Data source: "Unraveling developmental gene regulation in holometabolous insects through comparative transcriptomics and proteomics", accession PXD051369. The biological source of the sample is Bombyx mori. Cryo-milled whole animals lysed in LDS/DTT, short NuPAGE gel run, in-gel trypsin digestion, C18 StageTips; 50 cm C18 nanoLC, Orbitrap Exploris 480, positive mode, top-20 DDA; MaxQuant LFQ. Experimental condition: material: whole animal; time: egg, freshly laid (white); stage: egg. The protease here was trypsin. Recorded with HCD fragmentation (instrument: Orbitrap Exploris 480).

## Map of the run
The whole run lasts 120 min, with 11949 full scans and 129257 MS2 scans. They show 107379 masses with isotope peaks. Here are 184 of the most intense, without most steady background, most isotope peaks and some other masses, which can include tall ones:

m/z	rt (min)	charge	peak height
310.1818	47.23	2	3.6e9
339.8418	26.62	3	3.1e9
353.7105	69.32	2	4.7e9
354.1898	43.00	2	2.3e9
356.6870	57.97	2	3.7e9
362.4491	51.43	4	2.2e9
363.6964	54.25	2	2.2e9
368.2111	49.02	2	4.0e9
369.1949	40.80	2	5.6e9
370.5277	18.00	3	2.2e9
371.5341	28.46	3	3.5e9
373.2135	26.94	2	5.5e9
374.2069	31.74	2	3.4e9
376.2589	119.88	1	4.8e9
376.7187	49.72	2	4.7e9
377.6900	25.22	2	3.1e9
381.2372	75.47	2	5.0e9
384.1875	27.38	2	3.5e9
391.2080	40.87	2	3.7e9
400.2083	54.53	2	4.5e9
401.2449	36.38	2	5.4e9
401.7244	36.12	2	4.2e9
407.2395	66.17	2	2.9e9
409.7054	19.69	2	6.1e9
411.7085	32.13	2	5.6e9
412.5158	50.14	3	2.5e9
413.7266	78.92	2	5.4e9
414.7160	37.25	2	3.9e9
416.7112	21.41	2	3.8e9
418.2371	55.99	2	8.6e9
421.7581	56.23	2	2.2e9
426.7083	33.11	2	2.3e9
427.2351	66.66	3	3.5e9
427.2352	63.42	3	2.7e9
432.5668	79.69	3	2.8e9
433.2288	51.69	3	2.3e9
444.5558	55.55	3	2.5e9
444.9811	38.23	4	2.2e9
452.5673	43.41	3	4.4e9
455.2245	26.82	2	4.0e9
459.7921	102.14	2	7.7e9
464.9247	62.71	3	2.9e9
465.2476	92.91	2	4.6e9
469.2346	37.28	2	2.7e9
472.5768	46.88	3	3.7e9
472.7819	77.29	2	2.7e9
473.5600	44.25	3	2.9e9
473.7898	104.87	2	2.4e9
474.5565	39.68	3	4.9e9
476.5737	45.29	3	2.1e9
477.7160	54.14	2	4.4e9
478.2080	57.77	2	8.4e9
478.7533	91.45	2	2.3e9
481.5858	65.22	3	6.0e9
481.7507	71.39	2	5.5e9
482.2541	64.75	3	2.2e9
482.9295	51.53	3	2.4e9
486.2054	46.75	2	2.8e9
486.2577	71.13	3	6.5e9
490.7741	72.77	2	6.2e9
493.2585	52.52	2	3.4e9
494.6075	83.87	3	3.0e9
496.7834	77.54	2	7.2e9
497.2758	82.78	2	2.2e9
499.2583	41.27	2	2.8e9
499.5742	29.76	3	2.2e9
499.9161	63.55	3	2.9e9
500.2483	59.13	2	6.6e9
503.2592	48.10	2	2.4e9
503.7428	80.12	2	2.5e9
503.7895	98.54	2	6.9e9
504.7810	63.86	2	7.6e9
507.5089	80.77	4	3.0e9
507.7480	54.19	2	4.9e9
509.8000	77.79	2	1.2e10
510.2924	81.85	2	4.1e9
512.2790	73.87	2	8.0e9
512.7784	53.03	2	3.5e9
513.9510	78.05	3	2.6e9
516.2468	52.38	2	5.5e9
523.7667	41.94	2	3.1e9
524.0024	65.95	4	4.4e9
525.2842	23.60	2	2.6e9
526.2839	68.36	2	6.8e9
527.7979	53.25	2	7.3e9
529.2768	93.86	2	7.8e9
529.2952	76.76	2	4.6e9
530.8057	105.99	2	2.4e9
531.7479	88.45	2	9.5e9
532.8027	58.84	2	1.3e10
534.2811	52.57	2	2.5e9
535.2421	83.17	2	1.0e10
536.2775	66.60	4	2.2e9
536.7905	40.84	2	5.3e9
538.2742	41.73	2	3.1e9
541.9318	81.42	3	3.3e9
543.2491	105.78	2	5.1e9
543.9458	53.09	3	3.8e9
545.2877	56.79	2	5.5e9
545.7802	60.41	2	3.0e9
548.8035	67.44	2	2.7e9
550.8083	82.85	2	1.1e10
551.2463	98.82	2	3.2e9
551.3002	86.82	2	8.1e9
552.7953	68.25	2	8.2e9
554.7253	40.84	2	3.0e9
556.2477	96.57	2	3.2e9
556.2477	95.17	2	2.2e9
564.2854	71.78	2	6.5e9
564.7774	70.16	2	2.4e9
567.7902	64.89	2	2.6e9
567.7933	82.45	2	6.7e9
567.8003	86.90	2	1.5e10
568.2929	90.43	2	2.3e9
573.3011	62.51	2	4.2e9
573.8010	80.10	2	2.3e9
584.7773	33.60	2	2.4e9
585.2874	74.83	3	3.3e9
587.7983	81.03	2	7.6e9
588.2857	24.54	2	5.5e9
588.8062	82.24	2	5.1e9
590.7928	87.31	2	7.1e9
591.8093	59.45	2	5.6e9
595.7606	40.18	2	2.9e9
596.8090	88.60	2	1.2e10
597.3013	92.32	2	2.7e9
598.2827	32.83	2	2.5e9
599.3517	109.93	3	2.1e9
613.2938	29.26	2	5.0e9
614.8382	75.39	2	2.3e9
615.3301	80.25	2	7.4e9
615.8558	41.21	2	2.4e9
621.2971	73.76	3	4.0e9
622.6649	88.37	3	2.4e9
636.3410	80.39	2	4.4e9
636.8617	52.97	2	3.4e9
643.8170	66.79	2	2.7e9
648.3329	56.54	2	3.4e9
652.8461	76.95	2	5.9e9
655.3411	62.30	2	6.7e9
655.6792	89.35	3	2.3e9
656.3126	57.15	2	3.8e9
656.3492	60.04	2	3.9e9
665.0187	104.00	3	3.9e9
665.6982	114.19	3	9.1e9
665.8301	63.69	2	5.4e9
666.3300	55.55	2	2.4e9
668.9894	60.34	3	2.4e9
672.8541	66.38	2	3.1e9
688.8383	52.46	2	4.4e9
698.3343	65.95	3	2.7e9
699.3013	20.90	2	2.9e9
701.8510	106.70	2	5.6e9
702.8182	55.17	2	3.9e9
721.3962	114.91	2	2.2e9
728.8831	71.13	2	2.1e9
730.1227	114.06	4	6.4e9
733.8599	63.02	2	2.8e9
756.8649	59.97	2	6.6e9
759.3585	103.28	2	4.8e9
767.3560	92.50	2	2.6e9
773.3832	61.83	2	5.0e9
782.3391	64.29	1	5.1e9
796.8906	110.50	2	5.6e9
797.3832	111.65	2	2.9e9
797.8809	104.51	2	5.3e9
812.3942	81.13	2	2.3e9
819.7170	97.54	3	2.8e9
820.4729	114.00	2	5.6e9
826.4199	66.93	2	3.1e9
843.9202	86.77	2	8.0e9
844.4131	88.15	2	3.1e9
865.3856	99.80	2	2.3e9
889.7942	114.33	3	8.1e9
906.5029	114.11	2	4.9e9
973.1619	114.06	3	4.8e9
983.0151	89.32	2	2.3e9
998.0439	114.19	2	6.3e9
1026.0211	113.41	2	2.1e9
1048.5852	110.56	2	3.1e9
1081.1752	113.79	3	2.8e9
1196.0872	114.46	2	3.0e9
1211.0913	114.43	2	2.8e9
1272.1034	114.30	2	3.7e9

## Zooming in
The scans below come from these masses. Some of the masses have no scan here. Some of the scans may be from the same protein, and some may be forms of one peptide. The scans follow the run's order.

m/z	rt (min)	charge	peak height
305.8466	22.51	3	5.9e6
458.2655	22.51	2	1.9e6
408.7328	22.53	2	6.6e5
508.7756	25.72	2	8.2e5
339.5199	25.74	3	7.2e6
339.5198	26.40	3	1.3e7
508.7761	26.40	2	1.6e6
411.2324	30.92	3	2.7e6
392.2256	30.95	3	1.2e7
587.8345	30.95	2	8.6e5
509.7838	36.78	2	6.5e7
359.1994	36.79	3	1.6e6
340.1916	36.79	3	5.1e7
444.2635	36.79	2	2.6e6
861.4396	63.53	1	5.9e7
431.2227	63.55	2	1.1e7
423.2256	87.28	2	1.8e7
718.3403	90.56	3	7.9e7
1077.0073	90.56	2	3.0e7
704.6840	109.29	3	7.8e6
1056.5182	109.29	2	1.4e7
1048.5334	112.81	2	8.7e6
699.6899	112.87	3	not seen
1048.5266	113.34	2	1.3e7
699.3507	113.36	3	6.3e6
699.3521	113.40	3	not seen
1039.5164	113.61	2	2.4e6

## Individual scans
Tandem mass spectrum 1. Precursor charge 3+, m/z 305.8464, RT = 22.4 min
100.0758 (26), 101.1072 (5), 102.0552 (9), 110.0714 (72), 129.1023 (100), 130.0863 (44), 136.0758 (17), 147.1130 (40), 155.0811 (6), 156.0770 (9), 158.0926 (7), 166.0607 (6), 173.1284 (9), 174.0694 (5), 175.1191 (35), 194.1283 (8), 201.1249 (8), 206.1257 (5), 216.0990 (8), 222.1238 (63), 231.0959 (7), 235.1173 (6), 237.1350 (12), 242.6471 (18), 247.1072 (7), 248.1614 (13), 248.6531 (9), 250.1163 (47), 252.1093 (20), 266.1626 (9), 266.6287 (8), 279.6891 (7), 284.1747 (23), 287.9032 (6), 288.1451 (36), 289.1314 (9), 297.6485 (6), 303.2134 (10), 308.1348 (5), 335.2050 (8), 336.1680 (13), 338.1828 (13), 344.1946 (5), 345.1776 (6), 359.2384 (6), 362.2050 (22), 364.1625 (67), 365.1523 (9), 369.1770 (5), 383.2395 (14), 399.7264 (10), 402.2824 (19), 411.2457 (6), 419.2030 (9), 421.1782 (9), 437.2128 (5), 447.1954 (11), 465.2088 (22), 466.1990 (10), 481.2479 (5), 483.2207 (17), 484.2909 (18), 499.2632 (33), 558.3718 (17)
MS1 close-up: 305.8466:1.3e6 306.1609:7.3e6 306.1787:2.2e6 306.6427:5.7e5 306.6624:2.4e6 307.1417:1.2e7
Leading candidate: VEEGVVKR, 0.90
Source protein: 3DE-3beta-reductase (101735876, A0A1B2G267)
Peak labels: 101.1072: Imm-K, 102.0552: Imm-E, 158.0926: y1-NH3+, 175.1191: y1+, 201.1249: a2+, 279.6891: y5++, 303.2134: y2+, 335.2050: y6-H2O++, 362.2050: b7-H2O++, 399.7264: y7-H2O++, 402.2824: y3+, 558.3718: y5+

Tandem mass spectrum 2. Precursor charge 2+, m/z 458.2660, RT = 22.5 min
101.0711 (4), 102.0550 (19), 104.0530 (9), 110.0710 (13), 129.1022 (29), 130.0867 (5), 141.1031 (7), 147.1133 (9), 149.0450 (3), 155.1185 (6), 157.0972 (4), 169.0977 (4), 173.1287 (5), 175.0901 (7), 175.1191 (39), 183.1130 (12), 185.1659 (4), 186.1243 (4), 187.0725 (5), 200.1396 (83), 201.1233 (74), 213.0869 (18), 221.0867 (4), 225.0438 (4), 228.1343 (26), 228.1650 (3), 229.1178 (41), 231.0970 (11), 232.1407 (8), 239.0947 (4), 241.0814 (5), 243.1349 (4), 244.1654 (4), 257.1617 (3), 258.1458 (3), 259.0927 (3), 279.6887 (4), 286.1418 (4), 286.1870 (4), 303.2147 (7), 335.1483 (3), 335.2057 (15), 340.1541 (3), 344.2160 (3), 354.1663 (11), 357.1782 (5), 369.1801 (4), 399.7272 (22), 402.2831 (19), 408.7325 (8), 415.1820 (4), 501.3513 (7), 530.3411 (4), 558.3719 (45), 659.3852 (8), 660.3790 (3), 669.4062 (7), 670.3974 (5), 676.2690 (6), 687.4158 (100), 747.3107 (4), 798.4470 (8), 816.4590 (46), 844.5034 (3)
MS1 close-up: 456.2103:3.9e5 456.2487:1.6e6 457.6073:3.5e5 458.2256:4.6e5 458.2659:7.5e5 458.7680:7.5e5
The same neutral mass as scan 1, in a different charge state and at about the same time. Recurring here: that scan's y1+, y2+, y3+, y5+ and y5++.
Leading candidate: VEEGVVKR, 0.99
Source protein: 3DE-3beta-reductase (101735876, A0A1B2G267)
Peak labels: 102.0550: Imm-E, 129.1022: GV-CO internal, 157.0972: GV internal, 175.1191: y1+, 187.0725: EG internal, 201.1233: a2+, 229.1178: b2+, 231.0970: EE-CO internal, 241.0814: EE-H2O internal, 259.0927: EE internal, 279.6887: y5++, 286.1418: EGV internal, 286.1870: y2-NH3+, 303.2147: y2+, 335.2057: y6-H2O++, 340.1541: b3-H2O+, 399.7272: y7-H2O++, 402.2831: y3+, 408.7325: y7++, 415.1820: b4+, 501.3513: y4+, 558.3719: y5+, 669.4062: y6-H2O+, 687.4158: y6+, 798.4470: y7-H2O+, 816.4590: y7+

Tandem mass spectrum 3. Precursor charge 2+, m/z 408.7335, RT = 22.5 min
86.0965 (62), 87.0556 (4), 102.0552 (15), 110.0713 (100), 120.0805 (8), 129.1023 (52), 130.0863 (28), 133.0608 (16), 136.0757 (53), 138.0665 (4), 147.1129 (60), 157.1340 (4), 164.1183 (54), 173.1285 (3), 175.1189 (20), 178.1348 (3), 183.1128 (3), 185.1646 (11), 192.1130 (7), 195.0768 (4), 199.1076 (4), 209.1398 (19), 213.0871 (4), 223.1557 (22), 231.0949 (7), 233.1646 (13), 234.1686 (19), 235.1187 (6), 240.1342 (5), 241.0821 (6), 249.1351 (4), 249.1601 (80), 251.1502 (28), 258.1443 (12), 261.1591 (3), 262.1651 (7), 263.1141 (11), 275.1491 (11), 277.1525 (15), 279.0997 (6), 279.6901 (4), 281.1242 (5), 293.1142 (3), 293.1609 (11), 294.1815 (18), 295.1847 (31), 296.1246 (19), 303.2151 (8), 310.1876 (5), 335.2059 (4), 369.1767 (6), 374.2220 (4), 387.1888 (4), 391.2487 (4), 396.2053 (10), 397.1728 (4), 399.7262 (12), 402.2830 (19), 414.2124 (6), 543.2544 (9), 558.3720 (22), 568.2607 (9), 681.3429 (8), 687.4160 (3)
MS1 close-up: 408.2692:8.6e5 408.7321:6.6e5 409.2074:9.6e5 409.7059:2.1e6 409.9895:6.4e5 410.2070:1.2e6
Against scan 1, this peptide measures about 99.06 Da lighter. The two peak together, so the shorter may have broken off the longer in the ion source. Recurring here: scan 1's y1+, y2+, y3+, y5+ and y5++.
Leading candidate: EEGVVKR, 0.80; or another sequence or form, 0.20
Source protein: 3DE-3beta-reductase (101735876, A0A1B2G267), if the peptide is right
Peak labels: 102.0552: a1+, 175.1189: y1+, 231.0949: a2+, 241.0821: b2-H2O+, 279.6901: y5++, 303.2151: y2+, 335.2059: y6-H2O++, 397.1728: b4-H2O+, 399.7262: precursor-H2O++, 402.2830: y3+, 558.3720: y5+, 687.4160: y6+

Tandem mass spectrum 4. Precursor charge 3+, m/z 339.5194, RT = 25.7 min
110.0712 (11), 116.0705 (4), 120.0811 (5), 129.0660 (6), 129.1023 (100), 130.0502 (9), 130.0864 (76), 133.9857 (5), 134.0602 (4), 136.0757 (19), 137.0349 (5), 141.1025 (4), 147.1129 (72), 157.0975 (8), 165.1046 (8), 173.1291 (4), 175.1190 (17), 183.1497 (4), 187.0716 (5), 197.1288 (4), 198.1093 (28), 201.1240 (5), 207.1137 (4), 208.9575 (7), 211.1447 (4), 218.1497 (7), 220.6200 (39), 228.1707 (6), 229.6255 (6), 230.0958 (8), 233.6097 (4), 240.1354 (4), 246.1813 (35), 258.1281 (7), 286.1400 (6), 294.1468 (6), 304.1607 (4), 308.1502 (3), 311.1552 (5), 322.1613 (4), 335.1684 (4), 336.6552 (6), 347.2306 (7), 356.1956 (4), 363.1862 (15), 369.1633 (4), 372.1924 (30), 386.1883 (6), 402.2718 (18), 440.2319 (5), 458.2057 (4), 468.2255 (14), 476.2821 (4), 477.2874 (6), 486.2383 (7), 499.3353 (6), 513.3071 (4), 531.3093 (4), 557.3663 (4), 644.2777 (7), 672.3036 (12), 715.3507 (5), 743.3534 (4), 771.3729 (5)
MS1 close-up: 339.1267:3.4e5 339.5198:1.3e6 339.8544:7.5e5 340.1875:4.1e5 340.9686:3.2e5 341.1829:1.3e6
Leading candidate: M[+15.9949]KVE[-18.0106]EGVVK, 0.85; or another sequence or form, 0.15
Source protein: 3DE-3beta-reductase (101735876, A0A1B2G267)
Peak labels: 129.1023: y1-H2O+, 130.0864: y1-NH3+, 147.1129: y1+, 173.1291: y3++, 228.1707: y2-H2O+, 246.1813: y2+, 258.1281: b2-H2O+, 286.1400: EGV internal, 336.6552: b6++, 386.1883: b7++, 402.2718: y4+, 468.2255: b4-H2O+, 486.2383: b4+, 513.3071: y5-H2O+, 531.3093: y5+, 672.3036: b6+, 771.3729: b7+

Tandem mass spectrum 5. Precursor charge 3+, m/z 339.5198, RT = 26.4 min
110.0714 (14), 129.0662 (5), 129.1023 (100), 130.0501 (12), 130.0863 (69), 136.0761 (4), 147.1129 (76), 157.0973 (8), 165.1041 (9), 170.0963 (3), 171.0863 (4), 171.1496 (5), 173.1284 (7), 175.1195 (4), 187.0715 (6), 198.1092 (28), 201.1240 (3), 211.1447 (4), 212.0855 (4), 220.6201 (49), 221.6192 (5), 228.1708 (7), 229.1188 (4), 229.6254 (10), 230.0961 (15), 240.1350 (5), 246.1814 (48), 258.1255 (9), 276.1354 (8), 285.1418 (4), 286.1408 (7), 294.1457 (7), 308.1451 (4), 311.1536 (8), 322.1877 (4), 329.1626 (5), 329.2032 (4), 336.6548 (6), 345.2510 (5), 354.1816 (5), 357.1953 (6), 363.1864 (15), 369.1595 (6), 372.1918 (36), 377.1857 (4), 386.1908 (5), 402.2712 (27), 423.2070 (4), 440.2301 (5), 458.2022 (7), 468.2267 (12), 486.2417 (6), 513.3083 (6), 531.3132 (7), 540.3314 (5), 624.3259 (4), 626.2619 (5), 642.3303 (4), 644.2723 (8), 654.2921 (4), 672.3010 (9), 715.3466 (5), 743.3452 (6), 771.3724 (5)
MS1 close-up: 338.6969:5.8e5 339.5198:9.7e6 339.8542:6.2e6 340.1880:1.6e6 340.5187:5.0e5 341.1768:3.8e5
Same precursor as scan 4. Shared peaks include scan 4's b6++, b7+, b7++, y1+, y2+, y3++, y4+ and y5+.
Leading candidate: M[+15.9949]KVE[-18.0106]EGVVK, 0.90
Source protein: 3DE-3beta-reductase (101735876, A0A1B2G267)
Peak labels: 129.1023: y1-H2O+, 130.0863: y1-NH3+, 147.1129: y1+, 157.0973: GV internal, 173.1284: y3++, 187.0715: EG internal, 228.1708: y2-H2O+, 246.1814: y2+, 258.1255: b2-H2O+, 276.1354: b2+, 286.1408: EGV internal, 308.1451: b5++, 336.6548: b6++, 345.2510: y3+, 357.1953: b3-H2O+, 377.1857: b7-H2O++, 386.1908: b7++, 402.2712: y4+, 468.2267: b4-H2O+, 486.2417: b4+, 513.3083: y5-H2O+, 531.3132: y5+, 654.2921: b6-H2O+, 672.3010: b6+, 771.3724: b7+

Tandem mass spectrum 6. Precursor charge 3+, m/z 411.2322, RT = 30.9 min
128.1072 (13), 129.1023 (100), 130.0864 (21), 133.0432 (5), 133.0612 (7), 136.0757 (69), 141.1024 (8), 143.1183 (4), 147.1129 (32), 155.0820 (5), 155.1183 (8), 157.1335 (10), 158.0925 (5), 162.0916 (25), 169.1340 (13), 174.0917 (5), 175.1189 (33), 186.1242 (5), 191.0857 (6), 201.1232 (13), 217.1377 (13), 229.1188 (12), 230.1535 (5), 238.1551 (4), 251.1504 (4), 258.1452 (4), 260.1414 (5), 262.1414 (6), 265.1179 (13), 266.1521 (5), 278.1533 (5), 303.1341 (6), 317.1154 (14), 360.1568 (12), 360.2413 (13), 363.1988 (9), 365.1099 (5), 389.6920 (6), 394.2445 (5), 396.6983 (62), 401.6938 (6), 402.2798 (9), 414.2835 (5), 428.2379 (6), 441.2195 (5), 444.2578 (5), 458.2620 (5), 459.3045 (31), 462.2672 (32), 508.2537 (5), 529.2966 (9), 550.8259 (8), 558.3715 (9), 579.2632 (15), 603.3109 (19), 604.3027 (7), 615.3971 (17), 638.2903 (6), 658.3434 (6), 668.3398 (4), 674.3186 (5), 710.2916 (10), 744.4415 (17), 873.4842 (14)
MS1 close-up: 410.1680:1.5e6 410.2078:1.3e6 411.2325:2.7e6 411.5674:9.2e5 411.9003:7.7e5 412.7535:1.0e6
Leading candidate: MKVEEGVVK[+57.0215]R, 0.90
Source protein: 3DE-3beta-reductase (101735876, A0A1B2G267)
Peak labels: 158.0925: y1-NH3+, 175.1189: y1+, 230.1535: y3++, 260.1414: b2+, 360.2413: y2+, 428.2379: y7-H2O++, 459.3045: y3+, 529.2966: b9++, 550.8259: y9++, 558.3715: y4+, 615.3971: y5+, 674.3186: b6+, 744.4415: y6+, 873.4842: y7+

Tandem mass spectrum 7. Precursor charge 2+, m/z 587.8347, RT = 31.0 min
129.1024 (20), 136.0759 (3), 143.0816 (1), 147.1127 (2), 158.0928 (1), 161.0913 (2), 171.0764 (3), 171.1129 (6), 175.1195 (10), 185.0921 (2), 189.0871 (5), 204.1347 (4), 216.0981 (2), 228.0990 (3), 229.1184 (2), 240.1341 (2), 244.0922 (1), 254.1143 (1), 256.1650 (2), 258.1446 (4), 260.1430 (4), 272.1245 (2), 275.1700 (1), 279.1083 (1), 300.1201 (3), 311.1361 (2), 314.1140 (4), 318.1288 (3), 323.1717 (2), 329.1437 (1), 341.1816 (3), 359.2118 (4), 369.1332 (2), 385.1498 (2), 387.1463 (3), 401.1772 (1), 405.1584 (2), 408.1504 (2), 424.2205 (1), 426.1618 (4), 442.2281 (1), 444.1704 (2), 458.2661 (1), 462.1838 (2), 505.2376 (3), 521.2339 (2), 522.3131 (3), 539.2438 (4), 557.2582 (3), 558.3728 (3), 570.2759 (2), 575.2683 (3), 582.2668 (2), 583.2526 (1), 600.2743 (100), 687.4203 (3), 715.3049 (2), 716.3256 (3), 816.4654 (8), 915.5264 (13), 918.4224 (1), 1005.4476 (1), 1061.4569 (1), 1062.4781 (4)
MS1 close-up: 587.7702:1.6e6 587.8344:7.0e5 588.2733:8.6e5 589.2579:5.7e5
Compared with scan 6, the neutral mass is about 57.02 Da lighter. Shared peaks include that scan's b2+ and y1+. Moved by the same mass, divided by the ion's charge: that scan's y5+ to 558.3728, y6+ to 687.4203, y7+ to 816.4654, y9++ to 522.3131.
Leading candidate: MKVEEGVVKR, 0.99
Source protein: 3DE-3beta-reductase (101735876, A0A1B2G267)
Peak labels: 158.0928: y1-NH3+, 175.1195: y1+, 229.1184: VE internal, 256.1650: GVV internal, 260.1430: b2+, 359.2118: b3+, 458.2661: y8++, 522.3131: y9++, 558.3728: y5+, 600.2743: b5-NH3+, 687.4203: y6+, 816.4654: y7+, 915.5264: y8+
Apparently also in the isolation window: LGSTTNPSNER (2+, m/z 588.29): 171.1129: b2+, 258.1446: b3+, 505.2376: y4+, 918.4224: y8+, 1062.4781: y10+

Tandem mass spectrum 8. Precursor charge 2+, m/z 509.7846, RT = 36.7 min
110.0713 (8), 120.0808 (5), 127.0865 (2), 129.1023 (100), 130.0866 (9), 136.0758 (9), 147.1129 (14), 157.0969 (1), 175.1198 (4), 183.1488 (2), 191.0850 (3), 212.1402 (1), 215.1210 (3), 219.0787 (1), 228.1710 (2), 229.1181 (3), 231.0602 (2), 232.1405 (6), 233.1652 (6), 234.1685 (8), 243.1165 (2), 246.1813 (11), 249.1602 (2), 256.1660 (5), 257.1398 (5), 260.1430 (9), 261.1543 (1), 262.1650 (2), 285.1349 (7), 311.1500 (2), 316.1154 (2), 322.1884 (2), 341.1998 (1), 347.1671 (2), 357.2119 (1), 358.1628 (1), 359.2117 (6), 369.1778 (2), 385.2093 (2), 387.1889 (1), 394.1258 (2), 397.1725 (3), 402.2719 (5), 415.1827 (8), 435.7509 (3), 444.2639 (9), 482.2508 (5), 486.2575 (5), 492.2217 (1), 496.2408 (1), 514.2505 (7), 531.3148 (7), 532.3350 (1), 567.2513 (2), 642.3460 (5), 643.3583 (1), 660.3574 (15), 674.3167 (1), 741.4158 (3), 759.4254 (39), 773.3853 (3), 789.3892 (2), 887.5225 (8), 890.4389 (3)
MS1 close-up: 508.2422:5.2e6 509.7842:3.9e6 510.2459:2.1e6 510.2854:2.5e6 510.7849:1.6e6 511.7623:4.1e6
Compared with scan 7, this peptide measures about 156.10 Da lighter. Shared peaks include scan 7's b2+ and b3+. Moved by the same mass, divided by the ion's charge: scan 7's y5+ to 402.2719 (y4+ here), y6+ to 531.3148 (y5+ here), y7+ to 660.3574 (y6+ here), y8+ to 759.4254 (y7+ here), y9++ to 444.2639 (y8++ here).
Leading candidate: MKVEEGVVK, 0.99
Source protein: 3DE-3beta-reductase (101735876, A0A1B2G267)
Peak labels: 129.1023: y1-H2O+, 130.0866: y1-NH3+, 147.1129: y1+, 228.1710: y2-H2O+, 243.1165: b2-NH3+, 246.1813: y2+, 256.1660: GVV internal, 260.1430: b2+, 316.1154: EEG internal, 341.1998: b3-H2O+, 357.2119: KVE internal, 358.1628: VEE internal, 359.2117: b3+, 385.2093: EGVV internal, 402.2719: y4+, 415.1827: VEEG internal, 435.7509: y8-NH3++, 444.2639: y8++, 486.2575: KVEE internal, 531.3148: y5+, 642.3460: y6-H2O+, 660.3574: y6+, 674.3167: b6+, 741.4158: y7-H2O+, 759.4254: y7+, 773.3853: b7+, 887.5225: y8+

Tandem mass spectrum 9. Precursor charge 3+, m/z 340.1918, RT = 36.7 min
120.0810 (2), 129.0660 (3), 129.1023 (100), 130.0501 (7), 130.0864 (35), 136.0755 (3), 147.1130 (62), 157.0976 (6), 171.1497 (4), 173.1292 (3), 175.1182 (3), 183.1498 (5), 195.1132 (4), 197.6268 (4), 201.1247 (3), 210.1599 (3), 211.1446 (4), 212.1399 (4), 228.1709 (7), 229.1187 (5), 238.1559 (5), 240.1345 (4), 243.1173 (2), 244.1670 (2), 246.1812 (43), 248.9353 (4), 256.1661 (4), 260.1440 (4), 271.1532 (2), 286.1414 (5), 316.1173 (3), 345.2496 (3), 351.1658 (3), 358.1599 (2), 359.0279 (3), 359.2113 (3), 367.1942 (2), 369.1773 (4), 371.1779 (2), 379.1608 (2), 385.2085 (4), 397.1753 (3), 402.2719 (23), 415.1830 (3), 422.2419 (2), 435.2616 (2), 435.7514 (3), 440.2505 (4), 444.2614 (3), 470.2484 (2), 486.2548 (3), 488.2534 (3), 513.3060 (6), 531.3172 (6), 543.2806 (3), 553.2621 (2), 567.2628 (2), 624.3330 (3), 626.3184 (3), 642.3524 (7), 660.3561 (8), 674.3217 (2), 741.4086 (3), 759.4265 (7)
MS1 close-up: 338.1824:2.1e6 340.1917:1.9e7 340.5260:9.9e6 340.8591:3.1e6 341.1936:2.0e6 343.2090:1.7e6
The same neutral mass as scan 8, in a different charge state and at about the same time. Recurring here: that scan's b6+, y1+, y2+, y4+, y5+, y6+, y7+ and y8++.
Leading candidate: MKVEEGVVK, 0.99
Source protein: 3DE-3beta-reductase (101735876, A0A1B2G267)
Peak labels: 129.1023: y1-H2O+, 130.0864: y1-NH3+, 147.1130: y1+, 157.0976: GV internal, 173.1292: y3++, 201.1247: VE-CO internal, 228.1709: y2-H2O+, 229.1187: VE internal, 243.1173: b2-NH3+, 246.1812: y2+, 256.1661: GVV internal, 260.1440: b2+, 286.1414: EGV internal, 345.2496: y3+, 358.1599: VEE internal, 359.2113: b3+, 385.2085: EGVV internal, 402.2719: y4+, 415.1830: VEEG internal, 435.2616: y8-H2O++, 435.7514: y8-NH3++, 444.2614: y8++, 470.2484: b4-H2O+, 486.2548: KVEE internal, 488.2534: b4+, 513.3060: y5-H2O+, 531.3172: y5+, 642.3524: y6-H2O+, 660.3561: y6+, 674.3217: b6+, 741.4086: y7-H2O+, 759.4265: y7+

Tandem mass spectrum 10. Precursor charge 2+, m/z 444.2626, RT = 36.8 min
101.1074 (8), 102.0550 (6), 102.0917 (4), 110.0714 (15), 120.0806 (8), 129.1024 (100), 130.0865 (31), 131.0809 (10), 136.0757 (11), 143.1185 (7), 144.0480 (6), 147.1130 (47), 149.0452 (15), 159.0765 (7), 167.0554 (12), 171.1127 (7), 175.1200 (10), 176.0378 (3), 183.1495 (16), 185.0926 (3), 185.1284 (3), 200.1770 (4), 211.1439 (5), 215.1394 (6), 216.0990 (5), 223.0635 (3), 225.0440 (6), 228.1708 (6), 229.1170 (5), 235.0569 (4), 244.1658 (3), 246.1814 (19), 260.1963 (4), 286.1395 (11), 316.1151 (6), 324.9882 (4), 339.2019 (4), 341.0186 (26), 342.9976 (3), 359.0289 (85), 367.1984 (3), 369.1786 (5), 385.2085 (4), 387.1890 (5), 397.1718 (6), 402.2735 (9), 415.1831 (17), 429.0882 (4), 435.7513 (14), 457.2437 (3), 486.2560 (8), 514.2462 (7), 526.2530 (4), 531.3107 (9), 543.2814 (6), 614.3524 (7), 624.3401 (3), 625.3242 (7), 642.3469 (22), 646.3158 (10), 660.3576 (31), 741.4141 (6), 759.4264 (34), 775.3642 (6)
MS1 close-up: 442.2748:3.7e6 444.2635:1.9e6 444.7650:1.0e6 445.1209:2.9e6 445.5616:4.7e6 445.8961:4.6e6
Against scan 9, the neutral mass is about 131.04 Da lighter. The two peak together, so the shorter may have broken off the longer in the ion source. Recurring here: that scan's y1+, y2+, y4+, y5+, y6+ and y7+. Shifted by that mass: scan 9's b3+ to 228.1708 (b2+ here), b6+ to 543.2814 (b5+ here).
Leading candidate: KVEEGVVK, 0.99
Source protein: 3DE-3beta-reductase (101735876, A0A1B2G267)
Peak labels: 101.1074: a1+, 102.0550: Imm-E, 129.1024: y1-H2O+, 130.0865: y1-NH3+, 147.1130: y1+, 200.1770: a2+, 211.1439: b2-NH3+, 228.1708: b2+, 246.1814: y2+, 286.1395: EGV internal, 316.1151: EEG internal, 339.2019: b3-H2O+, 385.2085: EGVV internal, 402.2735: y4+, 415.1831: VEEG internal, 435.7513: precursor-NH3++, 486.2560: b4+, 526.2530: b5-NH3+, 531.3107: y5+, 543.2814: b5+, 614.3524: a6+, 624.3401: b6-H2O+, 625.3242: b6-NH3+, 642.3469: b6+, 660.3576: y6+, 741.4141: b7+, 759.4264: y7+

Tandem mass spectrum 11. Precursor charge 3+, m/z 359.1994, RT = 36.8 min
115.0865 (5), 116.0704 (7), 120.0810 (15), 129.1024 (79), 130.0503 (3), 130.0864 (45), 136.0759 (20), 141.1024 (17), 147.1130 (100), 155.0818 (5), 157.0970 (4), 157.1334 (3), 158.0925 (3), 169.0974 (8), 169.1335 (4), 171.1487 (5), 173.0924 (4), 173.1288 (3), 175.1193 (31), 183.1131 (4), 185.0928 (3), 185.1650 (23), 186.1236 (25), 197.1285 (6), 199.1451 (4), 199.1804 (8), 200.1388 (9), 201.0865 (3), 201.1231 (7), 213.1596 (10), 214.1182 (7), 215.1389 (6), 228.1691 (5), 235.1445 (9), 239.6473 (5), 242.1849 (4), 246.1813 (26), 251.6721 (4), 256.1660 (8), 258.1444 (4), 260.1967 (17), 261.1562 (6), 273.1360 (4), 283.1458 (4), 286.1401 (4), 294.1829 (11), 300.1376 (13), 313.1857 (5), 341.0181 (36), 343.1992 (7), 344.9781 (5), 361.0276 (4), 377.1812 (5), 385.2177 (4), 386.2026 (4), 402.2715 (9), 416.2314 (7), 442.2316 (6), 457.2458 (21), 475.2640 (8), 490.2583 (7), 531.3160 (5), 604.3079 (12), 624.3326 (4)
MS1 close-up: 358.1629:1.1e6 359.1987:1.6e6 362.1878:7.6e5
Against scan 8, the neutral mass is about 57.02 Da heavier. The peaks in common include scan 8's y1+, y2+, y4+ and y5+. Moved by the same mass: that scan's b3+ to 416.2314.
Leading candidate: MK[+57.0215]VEEGVVK, 0.55; or [+57.0215]-MKVEEGVVK, 0.15; or another sequence or form, 0.30
Localization is not certain.
Source protein: 3DE-3beta-reductase (101735876, A0A1B2G267), if the peptide is right
Peak labels (first sequence): 129.1024: y1-H2O+, 130.0864: y1-NH3+, 147.1130: y1+, 173.1288: y3++, 228.1691: y2-H2O+, 246.1813: y2+, 256.1660: GVV internal, 286.1401: EGV internal, 300.1376: b2-NH3+, 402.2715: y4+, 416.2314: b3+, 531.3160: y5+

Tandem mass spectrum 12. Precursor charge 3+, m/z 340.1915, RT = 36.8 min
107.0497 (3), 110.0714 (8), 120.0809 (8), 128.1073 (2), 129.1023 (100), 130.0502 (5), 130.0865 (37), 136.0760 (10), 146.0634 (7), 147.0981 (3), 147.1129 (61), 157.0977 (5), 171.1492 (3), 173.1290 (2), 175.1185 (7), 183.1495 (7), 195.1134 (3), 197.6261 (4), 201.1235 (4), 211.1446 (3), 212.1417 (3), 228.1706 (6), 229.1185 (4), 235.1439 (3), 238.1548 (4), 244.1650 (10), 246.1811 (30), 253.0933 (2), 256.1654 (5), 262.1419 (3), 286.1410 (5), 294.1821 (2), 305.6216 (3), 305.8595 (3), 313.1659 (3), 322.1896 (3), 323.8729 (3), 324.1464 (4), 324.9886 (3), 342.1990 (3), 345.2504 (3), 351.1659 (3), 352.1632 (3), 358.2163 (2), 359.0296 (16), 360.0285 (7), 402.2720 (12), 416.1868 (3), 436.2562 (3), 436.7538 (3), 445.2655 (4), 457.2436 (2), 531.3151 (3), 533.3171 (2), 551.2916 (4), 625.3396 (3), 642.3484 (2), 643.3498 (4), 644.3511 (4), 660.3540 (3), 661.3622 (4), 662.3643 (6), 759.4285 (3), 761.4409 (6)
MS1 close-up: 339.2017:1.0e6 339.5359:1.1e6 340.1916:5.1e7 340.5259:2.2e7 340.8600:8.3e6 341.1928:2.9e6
Same precursor as scan 9 and at about the same time. Shared peaks include that scan's y1+, y2+, y3+, y3++, y4+, y5+, y6+ and y7+.
Leading candidate: MKVEEGVVK, 0.99
Source protein: 3DE-3beta-reductase (101735876, A0A1B2G267)
Peak labels: 129.1023: y1-H2O+, 130.0865: y1-NH3+, 147.1129: y1+, 173.1290: y3++, 228.1706: y2-H2O+, 246.1811: y2+, 256.1654: GVV internal, 286.1410: EGV internal, 345.2504: y3+, 402.2720: y4+, 531.3151: y5+, 642.3484: y6-H2O+, 660.3540: y6+, 759.4285: y7+

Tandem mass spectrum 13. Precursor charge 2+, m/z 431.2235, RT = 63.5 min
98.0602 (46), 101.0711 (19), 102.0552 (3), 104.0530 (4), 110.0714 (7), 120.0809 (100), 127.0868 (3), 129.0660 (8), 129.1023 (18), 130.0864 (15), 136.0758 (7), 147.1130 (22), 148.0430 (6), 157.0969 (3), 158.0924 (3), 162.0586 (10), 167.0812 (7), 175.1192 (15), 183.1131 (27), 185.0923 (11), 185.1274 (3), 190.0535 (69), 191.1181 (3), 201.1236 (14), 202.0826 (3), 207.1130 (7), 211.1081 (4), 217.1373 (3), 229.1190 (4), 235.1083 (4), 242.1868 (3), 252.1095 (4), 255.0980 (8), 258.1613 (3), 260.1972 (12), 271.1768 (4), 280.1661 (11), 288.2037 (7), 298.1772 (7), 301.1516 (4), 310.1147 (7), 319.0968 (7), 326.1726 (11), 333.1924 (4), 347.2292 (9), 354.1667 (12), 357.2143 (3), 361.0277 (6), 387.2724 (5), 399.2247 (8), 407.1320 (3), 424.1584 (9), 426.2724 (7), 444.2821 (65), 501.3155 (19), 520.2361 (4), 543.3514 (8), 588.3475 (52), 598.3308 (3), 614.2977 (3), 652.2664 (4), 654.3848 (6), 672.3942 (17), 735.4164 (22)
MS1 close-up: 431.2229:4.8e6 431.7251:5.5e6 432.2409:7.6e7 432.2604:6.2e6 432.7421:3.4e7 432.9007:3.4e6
Leading candidate: [+42.0106]-M[+15.9949]EVPSLK, 0.99
Source protein: 3DE-3beta-reductase (101735876, A0A1B2G267)
Peak labels: 102.0552: Imm-E, 104.0530: Imm-M, 129.1023: y1-H2O+, 130.0864: y1-NH3+, 147.1130: y1+, 162.0586: a1+, 190.0535: b1+, 242.1868: y2-H2O+, 255.0980: b2-CH4SO+, 260.1972: y2+, 280.1661: PSL-H2O internal, 298.1772: PSL internal, 319.0968: b2+, 326.1726: EVP internal, 347.2292: y3+, 354.1667: b3-CH4SO+, 399.2247: precursor-CH4SO++, 426.2724: y4-H2O+, 444.2821: y4+, 543.3514: y5+, 654.3848: y6-H2O+, 672.3942: y6+

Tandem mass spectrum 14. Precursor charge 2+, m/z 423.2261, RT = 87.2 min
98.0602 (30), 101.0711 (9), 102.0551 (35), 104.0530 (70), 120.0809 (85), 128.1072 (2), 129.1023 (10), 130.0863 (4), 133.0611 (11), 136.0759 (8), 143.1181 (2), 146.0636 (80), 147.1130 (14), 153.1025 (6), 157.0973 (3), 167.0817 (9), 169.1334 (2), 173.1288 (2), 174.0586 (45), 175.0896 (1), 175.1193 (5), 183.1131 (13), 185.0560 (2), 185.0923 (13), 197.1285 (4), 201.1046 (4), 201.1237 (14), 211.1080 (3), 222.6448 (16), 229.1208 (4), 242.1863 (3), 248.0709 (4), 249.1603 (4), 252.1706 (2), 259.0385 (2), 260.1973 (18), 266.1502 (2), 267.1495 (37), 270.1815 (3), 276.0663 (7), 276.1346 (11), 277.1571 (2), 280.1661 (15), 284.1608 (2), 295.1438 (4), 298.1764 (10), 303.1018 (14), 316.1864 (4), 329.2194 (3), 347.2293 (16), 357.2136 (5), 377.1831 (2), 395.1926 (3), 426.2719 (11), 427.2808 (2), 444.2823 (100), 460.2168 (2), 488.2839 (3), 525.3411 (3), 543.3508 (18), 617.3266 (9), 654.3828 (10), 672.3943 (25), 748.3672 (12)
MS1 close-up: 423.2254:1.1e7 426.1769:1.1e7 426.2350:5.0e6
Relative to scan 13, this peptide measures about 15.99 Da lighter. Shared peaks include scan 13's y1+, y2+, y3+, y4+, y5+ and y6+. Shifted by that mass: scan 13's b1+ to 174.0586, b2+ to 303.1018.
Leading candidate: [+42.0106]-MEVPSLK, 0.99
Source protein: 3DE-3beta-reductase (101735876, A0A1B2G267)
Peak labels: 102.0551: Imm-E, 104.0530: Imm-M, 129.1023: y1-H2O+, 130.0863: y1-NH3+, 146.0636: a1+, 147.1130: y1+, 157.0973: PS-CO internal, 167.0817: PS-H2O internal, 169.1334: VP-CO internal, 173.1288: SL-CO internal, 174.0586: b1+, 183.1131: SL-H2O internal, 185.0923: PS internal, 197.1285: VP internal, 201.1237: SL internal, 211.1080: EV-H2O internal, 222.6448: y4++, 229.1208: EV internal, 242.1863: y2-H2O+, 260.1973: y2+, 266.1502: VPS-H2O internal, 280.1661: PSL-H2O internal, 284.1608: VPS internal, 298.1764: PSL internal, 303.1018: b2+, 329.2194: y3-H2O+, 347.2293: y3+, 426.2719: y4-H2O+, 444.2823: y4+, 525.3411: y5-H2O+, 543.3508: y5+, 654.3828: y6-H2O+, 672.3943: y6+

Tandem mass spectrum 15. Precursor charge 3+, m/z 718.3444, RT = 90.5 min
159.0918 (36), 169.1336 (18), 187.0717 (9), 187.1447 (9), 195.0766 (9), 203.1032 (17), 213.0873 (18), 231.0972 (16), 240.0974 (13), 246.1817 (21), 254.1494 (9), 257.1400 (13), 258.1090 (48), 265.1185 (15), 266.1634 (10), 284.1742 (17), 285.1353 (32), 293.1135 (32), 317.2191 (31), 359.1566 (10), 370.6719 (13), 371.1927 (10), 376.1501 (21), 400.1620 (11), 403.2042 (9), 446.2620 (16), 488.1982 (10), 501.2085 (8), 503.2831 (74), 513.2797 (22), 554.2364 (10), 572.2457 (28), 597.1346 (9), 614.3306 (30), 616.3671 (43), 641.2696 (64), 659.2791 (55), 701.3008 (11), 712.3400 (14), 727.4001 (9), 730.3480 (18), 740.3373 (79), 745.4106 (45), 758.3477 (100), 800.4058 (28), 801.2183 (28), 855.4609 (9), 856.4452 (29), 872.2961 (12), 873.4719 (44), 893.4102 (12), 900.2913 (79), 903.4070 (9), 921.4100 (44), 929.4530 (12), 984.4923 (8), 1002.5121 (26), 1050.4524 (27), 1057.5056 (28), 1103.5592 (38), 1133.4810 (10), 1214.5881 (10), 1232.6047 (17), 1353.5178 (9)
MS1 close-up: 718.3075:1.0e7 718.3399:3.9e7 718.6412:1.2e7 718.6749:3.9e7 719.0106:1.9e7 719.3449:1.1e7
Leading candidate: HFDTASVYETEQEIGEAVK, 0.90
Source protein: 3DE-3beta-reductase (101735876, A0A1B2G267)
Peak labels: 187.0717: GE internal, 203.1032: ET-CO internal, 213.0873: ET-H2O internal, 231.0972: ET internal, 240.0974: EQ-H2O internal, 246.1817: y2+, 257.1400: a2+, 258.1090: EQ internal, 265.1185: YE-CO internal, 285.1353: b2+, 293.1135: YE internal, 317.2191: y3+, 359.1566: TEQ internal, 370.6719: b7-H2O++, 371.1927: QEI internal, 400.1620: b3+, 446.2620: y4+, 488.1982: ETEQ internal, 501.2085: b4+, 503.2831: y5+, 554.2364: b5-H2O+, 572.2457: b5+, 616.3671: y6+, 641.2696: b6-H2O+, 659.2791: b6+, 712.3400: precursor-H2O+++, 727.4001: y7-H2O+, 730.3480: a7+, 740.3373: b7-H2O+, 745.4106: y7+, 758.3477: b7+, 855.4609: y8-H2O+, 856.4452: y8-NH3+, 873.4719: y8+, 893.4102: a8+, 903.4070: b8-H2O+, 921.4100: b8+, 984.4923: y9-H2O+, 1002.5121: y9+, 1050.4524: b9+, 1103.5592: y10+, 1133.4810: b10-H2O+, 1214.5881: y11-H2O+, 1232.6047: y11+

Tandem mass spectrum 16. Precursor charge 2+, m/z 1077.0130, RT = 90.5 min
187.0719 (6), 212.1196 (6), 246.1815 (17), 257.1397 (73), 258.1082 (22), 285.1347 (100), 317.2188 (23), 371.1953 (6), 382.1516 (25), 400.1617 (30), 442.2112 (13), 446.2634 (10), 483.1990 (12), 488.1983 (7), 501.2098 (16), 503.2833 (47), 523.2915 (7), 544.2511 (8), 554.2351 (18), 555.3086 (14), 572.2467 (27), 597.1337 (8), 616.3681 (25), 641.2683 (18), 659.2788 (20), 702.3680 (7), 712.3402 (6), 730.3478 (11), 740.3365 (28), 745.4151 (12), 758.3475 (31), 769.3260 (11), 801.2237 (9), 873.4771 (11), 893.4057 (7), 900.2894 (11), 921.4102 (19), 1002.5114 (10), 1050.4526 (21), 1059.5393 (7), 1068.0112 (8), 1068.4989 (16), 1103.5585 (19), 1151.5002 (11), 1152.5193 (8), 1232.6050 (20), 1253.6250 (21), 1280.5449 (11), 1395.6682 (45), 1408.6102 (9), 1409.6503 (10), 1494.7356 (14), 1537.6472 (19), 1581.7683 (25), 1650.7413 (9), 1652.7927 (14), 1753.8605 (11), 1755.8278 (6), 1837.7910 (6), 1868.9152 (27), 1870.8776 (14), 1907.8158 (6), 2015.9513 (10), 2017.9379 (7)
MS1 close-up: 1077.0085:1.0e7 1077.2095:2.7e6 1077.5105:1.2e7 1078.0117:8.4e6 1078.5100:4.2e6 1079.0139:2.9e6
Same neutral mass as scan 15, at another charge and at about the same time. Recurring here: scan 15's y4+, y5+, y6+, y7+, y8+, y9+, y10+ and y11+.
Leading candidate: HFDTASVYETEQEIGEAVK, 0.90
Source protein: 3DE-3beta-reductase (101735876, A0A1B2G267)
Peak labels: 187.0719: GE internal, 246.1815: y2+, 257.1397: a2+, 258.1082: EQ internal, 285.1347: b2+, 317.2188: y3+, 371.1953: QEI internal, 382.1516: b3-H2O+, 400.1617: b3+, 446.2634: y4+, 483.1990: b4-H2O+, 488.1983: ETEQ internal, 501.2098: b4+, 503.2833: y5+, 544.2511: a5+, 554.2351: b5-H2O+, 572.2467: b5+, 616.3681: y6+, 641.2683: b6-H2O+, 659.2788: b6+, 730.3478: a7+, 740.3365: b7-H2O+, 745.4151: y7+, 758.3475: b7+, 769.3260: b13++, 873.4771: y8+, 921.4102: b8+, 1002.5114: y9+, 1050.4526: b9+, 1068.0112: precursor-H2O++, 1068.4989: precursor-NH3++, 1103.5585: y10+, 1151.5002: b10+, 1232.6050: y11+, 1280.5449: b11+, 1395.6682: y12+, 1408.6102: b12+, 1494.7356: y13+, 1537.6472: b13+, 1581.7683: y14+, 1650.7413: b14+, 1652.7927: y15+, 1753.8605: y16+, 1907.8158: b17+, 2015.9513: y18+

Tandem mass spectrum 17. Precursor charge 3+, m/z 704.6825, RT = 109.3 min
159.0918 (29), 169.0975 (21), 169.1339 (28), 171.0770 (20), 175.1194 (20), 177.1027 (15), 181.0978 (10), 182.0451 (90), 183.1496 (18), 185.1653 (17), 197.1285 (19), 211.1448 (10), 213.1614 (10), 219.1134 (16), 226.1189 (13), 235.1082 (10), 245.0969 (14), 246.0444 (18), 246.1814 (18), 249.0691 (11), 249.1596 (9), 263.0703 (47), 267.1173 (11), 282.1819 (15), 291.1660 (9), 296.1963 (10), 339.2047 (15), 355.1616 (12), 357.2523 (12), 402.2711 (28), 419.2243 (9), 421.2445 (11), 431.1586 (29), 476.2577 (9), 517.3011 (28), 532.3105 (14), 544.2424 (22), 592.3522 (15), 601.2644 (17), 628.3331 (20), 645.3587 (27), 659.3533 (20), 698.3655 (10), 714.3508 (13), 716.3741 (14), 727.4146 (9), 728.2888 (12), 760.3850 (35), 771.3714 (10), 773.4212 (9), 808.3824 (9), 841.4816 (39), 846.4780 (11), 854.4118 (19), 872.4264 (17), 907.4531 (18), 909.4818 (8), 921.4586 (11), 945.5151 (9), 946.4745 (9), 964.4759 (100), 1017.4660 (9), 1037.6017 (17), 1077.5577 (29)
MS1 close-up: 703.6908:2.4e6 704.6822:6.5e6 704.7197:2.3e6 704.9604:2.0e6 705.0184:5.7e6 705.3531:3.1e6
Leading candidate: DM[+15.9949]PAIGLGTYLGFDQN[+0.9840]GVVK, 0.99
Source protein: 3DE-3beta-reductase (101735876, A0A1B2G267)
Peak labels: 169.0975: PA internal, 245.0969: M[+15.9949]P internal, 246.1814: y2+, 263.0703: b2+, 282.1819: PAI internal, 339.2047: PAIG internal, 402.2711: y4+, 431.1586: b4+, 517.3011: y5+, 544.2424: b5+, 601.2644: b6+, 628.3331: y6-NH3+, 645.3587: y6+, 714.3508: b7+, 760.3850: y7+, 771.3714: b8+, 854.4118: b9-H2O+, 872.4264: b9+, 907.4531: y8+, 964.4759: y9+, 1017.4660: b10-H2O+, 1077.5577: y10+

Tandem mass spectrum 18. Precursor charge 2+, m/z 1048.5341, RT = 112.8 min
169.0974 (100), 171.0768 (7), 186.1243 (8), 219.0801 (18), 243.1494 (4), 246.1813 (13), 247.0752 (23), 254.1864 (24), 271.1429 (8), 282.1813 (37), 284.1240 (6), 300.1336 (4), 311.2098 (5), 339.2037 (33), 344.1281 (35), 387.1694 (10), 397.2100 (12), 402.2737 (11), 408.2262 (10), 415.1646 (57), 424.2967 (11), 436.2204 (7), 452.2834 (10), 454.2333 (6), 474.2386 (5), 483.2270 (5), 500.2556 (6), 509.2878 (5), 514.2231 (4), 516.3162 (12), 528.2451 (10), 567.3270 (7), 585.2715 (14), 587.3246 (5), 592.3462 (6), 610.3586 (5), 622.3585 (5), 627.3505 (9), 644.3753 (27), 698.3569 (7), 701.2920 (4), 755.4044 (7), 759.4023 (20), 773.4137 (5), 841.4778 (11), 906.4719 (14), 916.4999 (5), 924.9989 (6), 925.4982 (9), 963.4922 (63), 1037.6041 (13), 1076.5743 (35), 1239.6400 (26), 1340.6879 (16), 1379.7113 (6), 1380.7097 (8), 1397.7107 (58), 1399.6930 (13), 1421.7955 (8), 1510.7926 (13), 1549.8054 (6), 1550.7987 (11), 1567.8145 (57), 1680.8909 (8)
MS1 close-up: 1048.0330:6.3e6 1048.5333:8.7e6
Leading candidate: DMPAIGLGTYLGFDQNGVVK with an M+1 precursor, 0.99
Source protein: 3DE-3beta-reductase (101735876, A0A1B2G267)
Peak labels: 169.0974: PA internal, 219.0801: a2+, 246.1813: y2+, 247.0752: b2+, 271.1429: NGV internal, 282.1813: PAI internal, 300.1336: QNG internal, 339.2037: PAIG internal, 344.1281: b3+, 387.1694: a4+, 402.2737: y4+, 415.1646: b4+, 500.2556: a5+, 516.3162: y5+, 528.2451: b5+, 585.2715: b6+, 627.3505: y6-NH3+, 644.3753: y6+, 698.3569: b7+, 759.4023: y7+, 906.4719: y8+, 924.9989: y18++, 925.4982: y18++ M+1, 963.4922: y9+, 1076.5743: y10+, 1239.6400: y11+, 1340.6879: y12+, 1379.7113: y13-H2O+, 1380.7097: y13-H2O+ M+1, 1397.7107: y13+, 1510.7926: y14+, 1549.8054: y15-H2O+, 1550.7987: y15-NH3+, 1567.8145: y15+, 1680.8909: y16+

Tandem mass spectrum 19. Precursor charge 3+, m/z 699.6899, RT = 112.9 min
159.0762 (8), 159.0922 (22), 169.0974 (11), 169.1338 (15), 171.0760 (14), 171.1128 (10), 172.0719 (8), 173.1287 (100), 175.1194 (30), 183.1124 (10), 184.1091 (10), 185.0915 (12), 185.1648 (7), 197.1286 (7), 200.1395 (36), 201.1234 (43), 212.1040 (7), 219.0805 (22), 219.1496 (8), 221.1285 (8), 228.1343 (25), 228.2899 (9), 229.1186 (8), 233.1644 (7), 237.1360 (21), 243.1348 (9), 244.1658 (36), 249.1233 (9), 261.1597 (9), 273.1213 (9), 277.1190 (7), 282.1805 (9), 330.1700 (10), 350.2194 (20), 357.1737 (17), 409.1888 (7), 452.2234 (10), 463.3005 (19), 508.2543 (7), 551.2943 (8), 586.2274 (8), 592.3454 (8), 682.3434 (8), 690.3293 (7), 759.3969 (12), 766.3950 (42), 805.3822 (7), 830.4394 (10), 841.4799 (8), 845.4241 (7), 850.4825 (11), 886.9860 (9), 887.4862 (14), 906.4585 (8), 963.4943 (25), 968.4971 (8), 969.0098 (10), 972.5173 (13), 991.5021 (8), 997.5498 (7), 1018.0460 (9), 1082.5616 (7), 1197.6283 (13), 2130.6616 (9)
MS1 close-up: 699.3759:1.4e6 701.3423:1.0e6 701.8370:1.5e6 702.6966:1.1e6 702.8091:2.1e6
Leading candidate: DMPAIGLGTYLGFDQNGVVK with an M+2 precursor, 0.50; or another sequence or form, 0.50
Source protein: 3DE-3beta-reductase (101735876, A0A1B2G267), if the peptide is right
Peak labels: 173.1287: y3++, 219.0805: a2+, 759.3969: y7+, 906.4585: y8+, 963.4943: y9+

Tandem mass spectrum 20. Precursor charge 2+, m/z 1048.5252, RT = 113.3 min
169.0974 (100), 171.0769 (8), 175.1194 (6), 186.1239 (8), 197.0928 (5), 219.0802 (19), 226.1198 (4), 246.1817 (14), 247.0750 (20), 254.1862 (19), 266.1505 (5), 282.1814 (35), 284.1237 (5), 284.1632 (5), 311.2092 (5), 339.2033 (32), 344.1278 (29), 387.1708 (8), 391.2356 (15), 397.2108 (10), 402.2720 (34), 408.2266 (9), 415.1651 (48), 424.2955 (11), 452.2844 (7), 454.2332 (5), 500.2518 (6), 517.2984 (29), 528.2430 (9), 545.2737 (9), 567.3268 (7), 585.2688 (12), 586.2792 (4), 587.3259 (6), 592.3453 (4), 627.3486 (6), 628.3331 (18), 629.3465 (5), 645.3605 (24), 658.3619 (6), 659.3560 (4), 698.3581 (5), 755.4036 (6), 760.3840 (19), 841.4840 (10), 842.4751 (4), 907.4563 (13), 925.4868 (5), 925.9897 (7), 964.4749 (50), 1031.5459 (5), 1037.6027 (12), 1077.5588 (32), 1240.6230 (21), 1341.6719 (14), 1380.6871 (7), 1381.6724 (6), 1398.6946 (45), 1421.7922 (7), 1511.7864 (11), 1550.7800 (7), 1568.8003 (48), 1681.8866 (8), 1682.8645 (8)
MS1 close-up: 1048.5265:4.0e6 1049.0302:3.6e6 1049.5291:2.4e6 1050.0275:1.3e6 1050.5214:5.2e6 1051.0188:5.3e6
Against scan 17, this peptide measures about 15.99 Da lighter. The peaks in common include that scan's y2+, y4+, y5+, y6+, y7+, y8+, y9+ and y10+. Moved by the same mass: that scan's b2+ to 247.0750, b4+ to 415.1651, b6+ to 585.2688, b7+ to 698.3581.
Leading candidate: DMPAIGLGTYLGFDQN[+0.9840]GVVK, 0.99
Source protein: 3DE-3beta-reductase (101735876, A0A1B2G267)
Peak labels: 169.0974: PA internal, 219.0802: a2+, 246.1817: y2+, 247.0750: b2+, 282.1814: PAI internal, 339.2033: PAIG internal, 344.1278: b3+, 387.1708: a4+, 402.2720: y4+, 415.1651: b4+, 452.2844: PAIGL internal, 517.2984: y5+, 585.2688: b6+, 628.3331: y6-NH3+, 645.3605: y6+, 698.3581: b7+, 760.3840: y7+, 907.4563: y8+, 925.4868: y18++, 925.9897: y18++ M+1, 964.4749: y9+, 1077.5588: y10+, 1240.6230: y11+, 1341.6719: y12+, 1380.6871: y13-H2O+, 1381.6724: y13-NH3+, 1398.6946: y13+, 1511.7864: y14+, 1550.7800: y15-H2O+, 1568.8003: y15+, 1681.8866: y16+

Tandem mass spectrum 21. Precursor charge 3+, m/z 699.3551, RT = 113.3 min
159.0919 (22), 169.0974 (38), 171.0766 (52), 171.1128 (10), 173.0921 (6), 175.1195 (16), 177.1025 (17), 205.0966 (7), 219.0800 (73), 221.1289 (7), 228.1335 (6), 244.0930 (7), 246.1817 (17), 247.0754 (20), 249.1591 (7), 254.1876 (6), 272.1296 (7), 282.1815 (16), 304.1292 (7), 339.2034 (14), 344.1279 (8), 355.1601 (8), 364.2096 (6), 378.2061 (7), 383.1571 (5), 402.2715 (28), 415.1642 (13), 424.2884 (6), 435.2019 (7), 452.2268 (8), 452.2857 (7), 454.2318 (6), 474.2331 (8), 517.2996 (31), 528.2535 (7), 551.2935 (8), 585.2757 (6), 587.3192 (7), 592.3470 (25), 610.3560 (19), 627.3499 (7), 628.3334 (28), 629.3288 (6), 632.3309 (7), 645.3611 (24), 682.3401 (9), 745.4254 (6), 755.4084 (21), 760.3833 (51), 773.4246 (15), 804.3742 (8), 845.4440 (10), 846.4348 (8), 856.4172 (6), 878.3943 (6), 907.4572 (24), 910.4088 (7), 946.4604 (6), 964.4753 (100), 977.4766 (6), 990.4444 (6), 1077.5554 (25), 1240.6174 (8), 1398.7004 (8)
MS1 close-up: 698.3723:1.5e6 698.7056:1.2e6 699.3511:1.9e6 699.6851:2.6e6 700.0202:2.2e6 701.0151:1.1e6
The same neutral mass as scan 20, in a different charge state and at about the same time. Shared peaks include scan 20's y5+, y6+, y7+, y8+, y9+, y10+, y11+ and y13+.
Leading candidate: DMPAIGLGTYLGFDQN[+0.9840]GVVK, 0.90
Source protein: 3DE-3beta-reductase (101735876, A0A1B2G267)
Peak labels: 169.0974: PA internal, 171.1128: IG internal, 177.1025: GF-CO internal, 205.0966: GF internal, 219.0800: a2+, 228.1335: GLG internal, 244.0930: DQ internal, 246.1817: y2+, 247.0754: b2+, 282.1815: PAI internal, 339.2034: PAIG internal, 344.1279: b3+, 378.2061: TYL internal, 402.2715: y4+, 415.1642: b4+, 452.2857: PAIGL internal, 454.2318: y8++, 474.2331: y9-NH3++, 517.2996: y5+, 528.2535: b5+, 585.2757: b6+, 628.3334: y6-NH3+, 645.3611: y6+, 760.3833: y7+, 856.4172: b9+, 907.4572: y8+, 946.4604: y9-H2O+, 964.4753: y9+, 1077.5554: y10+, 1240.6174: y11+, 1398.7004: y13+

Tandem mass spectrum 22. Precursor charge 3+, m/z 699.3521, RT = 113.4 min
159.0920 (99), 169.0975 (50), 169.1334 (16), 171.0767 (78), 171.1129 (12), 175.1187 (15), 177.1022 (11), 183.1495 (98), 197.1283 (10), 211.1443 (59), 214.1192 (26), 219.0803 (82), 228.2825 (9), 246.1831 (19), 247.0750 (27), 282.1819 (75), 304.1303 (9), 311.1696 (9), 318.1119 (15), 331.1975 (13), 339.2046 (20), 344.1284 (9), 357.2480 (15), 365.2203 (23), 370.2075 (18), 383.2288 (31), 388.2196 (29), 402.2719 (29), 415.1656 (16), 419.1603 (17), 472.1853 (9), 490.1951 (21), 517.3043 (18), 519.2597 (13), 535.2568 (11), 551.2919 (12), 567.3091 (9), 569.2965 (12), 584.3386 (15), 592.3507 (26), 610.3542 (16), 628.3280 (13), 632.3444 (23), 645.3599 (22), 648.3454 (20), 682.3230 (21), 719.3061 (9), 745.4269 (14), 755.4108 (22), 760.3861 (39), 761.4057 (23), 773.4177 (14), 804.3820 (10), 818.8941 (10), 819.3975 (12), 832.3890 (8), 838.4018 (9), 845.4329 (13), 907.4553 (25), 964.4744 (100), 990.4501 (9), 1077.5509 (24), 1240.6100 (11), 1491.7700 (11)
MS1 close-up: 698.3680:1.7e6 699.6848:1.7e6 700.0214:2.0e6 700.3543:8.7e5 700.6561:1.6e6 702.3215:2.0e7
Same neutral mass as scan 20, at another charge and at about the same time. Shared peaks include scan 20's y2+, y4+, y5+, y6+, y7+, y8+, y9+ and y10+.
Leading candidate: DMPAIGLGTYLGFDQN[+0.9840]GVVK, 0.99
Source protein: 3DE-3beta-reductase (101735876, A0A1B2G267)
Peak labels: 219.0803: a2+, 246.1831: y2+, 247.0750: b2+, 282.1819: PAI internal, 339.2046: PAIG internal, 344.1284: b3+, 402.2719: y4+, 415.1656: b4+, 517.3043: y5+, 628.3280: y6-NH3+, 645.3599: y6+, 760.3861: y7+, 907.4553: y8+, 964.4744: y9+, 1077.5509: y10+

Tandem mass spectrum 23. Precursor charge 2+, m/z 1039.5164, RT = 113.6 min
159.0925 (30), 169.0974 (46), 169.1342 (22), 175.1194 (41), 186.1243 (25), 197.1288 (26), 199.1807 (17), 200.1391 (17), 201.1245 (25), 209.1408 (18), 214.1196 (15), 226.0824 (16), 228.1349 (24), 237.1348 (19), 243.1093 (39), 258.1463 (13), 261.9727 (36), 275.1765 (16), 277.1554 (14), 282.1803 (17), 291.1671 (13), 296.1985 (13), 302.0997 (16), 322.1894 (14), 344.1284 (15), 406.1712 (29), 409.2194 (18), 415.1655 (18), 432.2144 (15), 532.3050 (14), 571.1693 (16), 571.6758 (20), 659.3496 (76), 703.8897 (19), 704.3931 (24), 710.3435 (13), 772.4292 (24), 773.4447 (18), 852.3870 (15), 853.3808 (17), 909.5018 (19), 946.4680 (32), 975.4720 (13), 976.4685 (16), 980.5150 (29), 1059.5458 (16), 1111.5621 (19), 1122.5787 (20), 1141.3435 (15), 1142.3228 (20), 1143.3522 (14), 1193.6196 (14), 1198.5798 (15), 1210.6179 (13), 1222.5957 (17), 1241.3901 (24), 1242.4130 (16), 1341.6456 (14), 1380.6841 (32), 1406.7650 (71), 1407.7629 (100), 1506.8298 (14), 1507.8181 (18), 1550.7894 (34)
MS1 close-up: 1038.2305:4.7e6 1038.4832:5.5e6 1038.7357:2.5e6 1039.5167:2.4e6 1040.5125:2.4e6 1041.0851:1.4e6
Leading candidate: DMPAIGLGTYLGFDQN[-17.0265]GVVK, 0.25; or DMPAIGLGTYLGFDQ[-17.0265]NGVVK, 0.10; or another sequence or form, 0.65
Localization is not certain.
Source protein: 3DE-3beta-reductase (101735876, A0A1B2G267), if the peptide is right
Peak labels (first sequence): 344.1284: b3+, 415.1655: b4+, 946.4680: y9+, 1059.5458: y10+, 1380.6841: y13+, 1550.7894: y15+

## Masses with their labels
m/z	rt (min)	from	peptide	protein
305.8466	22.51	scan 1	VEEGVVKR	3DE-3beta-reductase (A0A1B2G267)
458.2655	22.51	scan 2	VEEGVVKR	3DE-3beta-reductase (A0A1B2G267)
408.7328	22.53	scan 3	EEGVVKR (uncertain)	3DE-3beta-reductase (A0A1B2G267), if the peptide is right
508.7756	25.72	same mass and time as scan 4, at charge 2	M[+15.9949]KVE[-18.0106]EGVVK	3DE-3beta-reductase (A0A1B2G267)
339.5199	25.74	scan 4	M[+15.9949]KVE[-18.0106]EGVVK	3DE-3beta-reductase (A0A1B2G267)
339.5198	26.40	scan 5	M[+15.9949]KVE[-18.0106]EGVVK	3DE-3beta-reductase (A0A1B2G267)
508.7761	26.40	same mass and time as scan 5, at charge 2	M[+15.9949]KVE[-18.0106]EGVVK	3DE-3beta-reductase (A0A1B2G267)
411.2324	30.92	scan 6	MKVEEGVVK[+57.0215]R	3DE-3beta-reductase (A0A1B2G267)
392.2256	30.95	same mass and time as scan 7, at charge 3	MKVEEGVVKR	3DE-3beta-reductase (A0A1B2G267)
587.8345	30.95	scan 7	MKVEEGVVKR	3DE-3beta-reductase (A0A1B2G267)
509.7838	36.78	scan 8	MKVEEGVVK	3DE-3beta-reductase (A0A1B2G267)
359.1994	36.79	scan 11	MK[+57.0215]VEEGVVK (uncertain)	3DE-3beta-reductase (A0A1B2G267), if the peptide is right
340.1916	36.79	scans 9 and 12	MKVEEGVVK	3DE-3beta-reductase (A0A1B2G267)
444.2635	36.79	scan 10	KVEEGVVK	3DE-3beta-reductase (A0A1B2G267)
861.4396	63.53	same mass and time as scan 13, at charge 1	[+42.0106]-M[+15.9949]EVPSLK	3DE-3beta-reductase (A0A1B2G267)
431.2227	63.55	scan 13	[+42.0106]-M[+15.9949]EVPSLK	3DE-3beta-reductase (A0A1B2G267)
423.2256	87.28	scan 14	[+42.0106]-MEVPSLK	3DE-3beta-reductase (A0A1B2G267)
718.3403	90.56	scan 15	HFDTASVYETEQEIGEAVK	3DE-3beta-reductase (A0A1B2G267)
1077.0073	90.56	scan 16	HFDTASVYETEQEIGEAVK	3DE-3beta-reductase (A0A1B2G267)
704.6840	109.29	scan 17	DM[+15.9949]PAIGLGTYLGFDQN[+0.9840]GVVK	3DE-3beta-reductase (A0A1B2G267)
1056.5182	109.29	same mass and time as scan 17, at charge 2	DM[+15.9949]PAIGLGTYLGFDQN[+0.9840]GVVK	3DE-3beta-reductase (A0A1B2G267)
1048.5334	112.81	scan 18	DMPAIGLGTYLGFDQNGVVK with an M+1 precursor	3DE-3beta-reductase (A0A1B2G267)
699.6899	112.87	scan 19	DMPAIGLGTYLGFDQNGVVK with an M+2 precursor (only a guess)	3DE-3beta-reductase (A0A1B2G267), if the peptide is right
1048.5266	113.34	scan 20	DMPAIGLGTYLGFDQN[+0.9840]GVVK	3DE-3beta-reductase (A0A1B2G267)
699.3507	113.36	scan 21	DMPAIGLGTYLGFDQN[+0.9840]GVVK	3DE-3beta-reductase (A0A1B2G267)
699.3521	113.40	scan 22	DMPAIGLGTYLGFDQN[+0.9840]GVVK	3DE-3beta-reductase (A0A1B2G267)
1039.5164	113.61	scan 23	DMPAIGLGTYLGFDQN[-17.0265]GVVK (only a guess)	3DE-3beta-reductase (A0A1B2G267), if the peptide is right

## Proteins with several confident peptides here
- Scans 1, 2, 4, 5, 6, 7, 8, 9, 10, 12, 13, 14, 15, 16, 17, 18, 20, 21 and 22: 7 peptides of 3DE-3beta-reductase (101735876, A0A1B2G267). These scans cover residues 21-27, 33-52 and 72-100 of its 343 residues. Scans 3, 11, 19 and 23 may belong here too.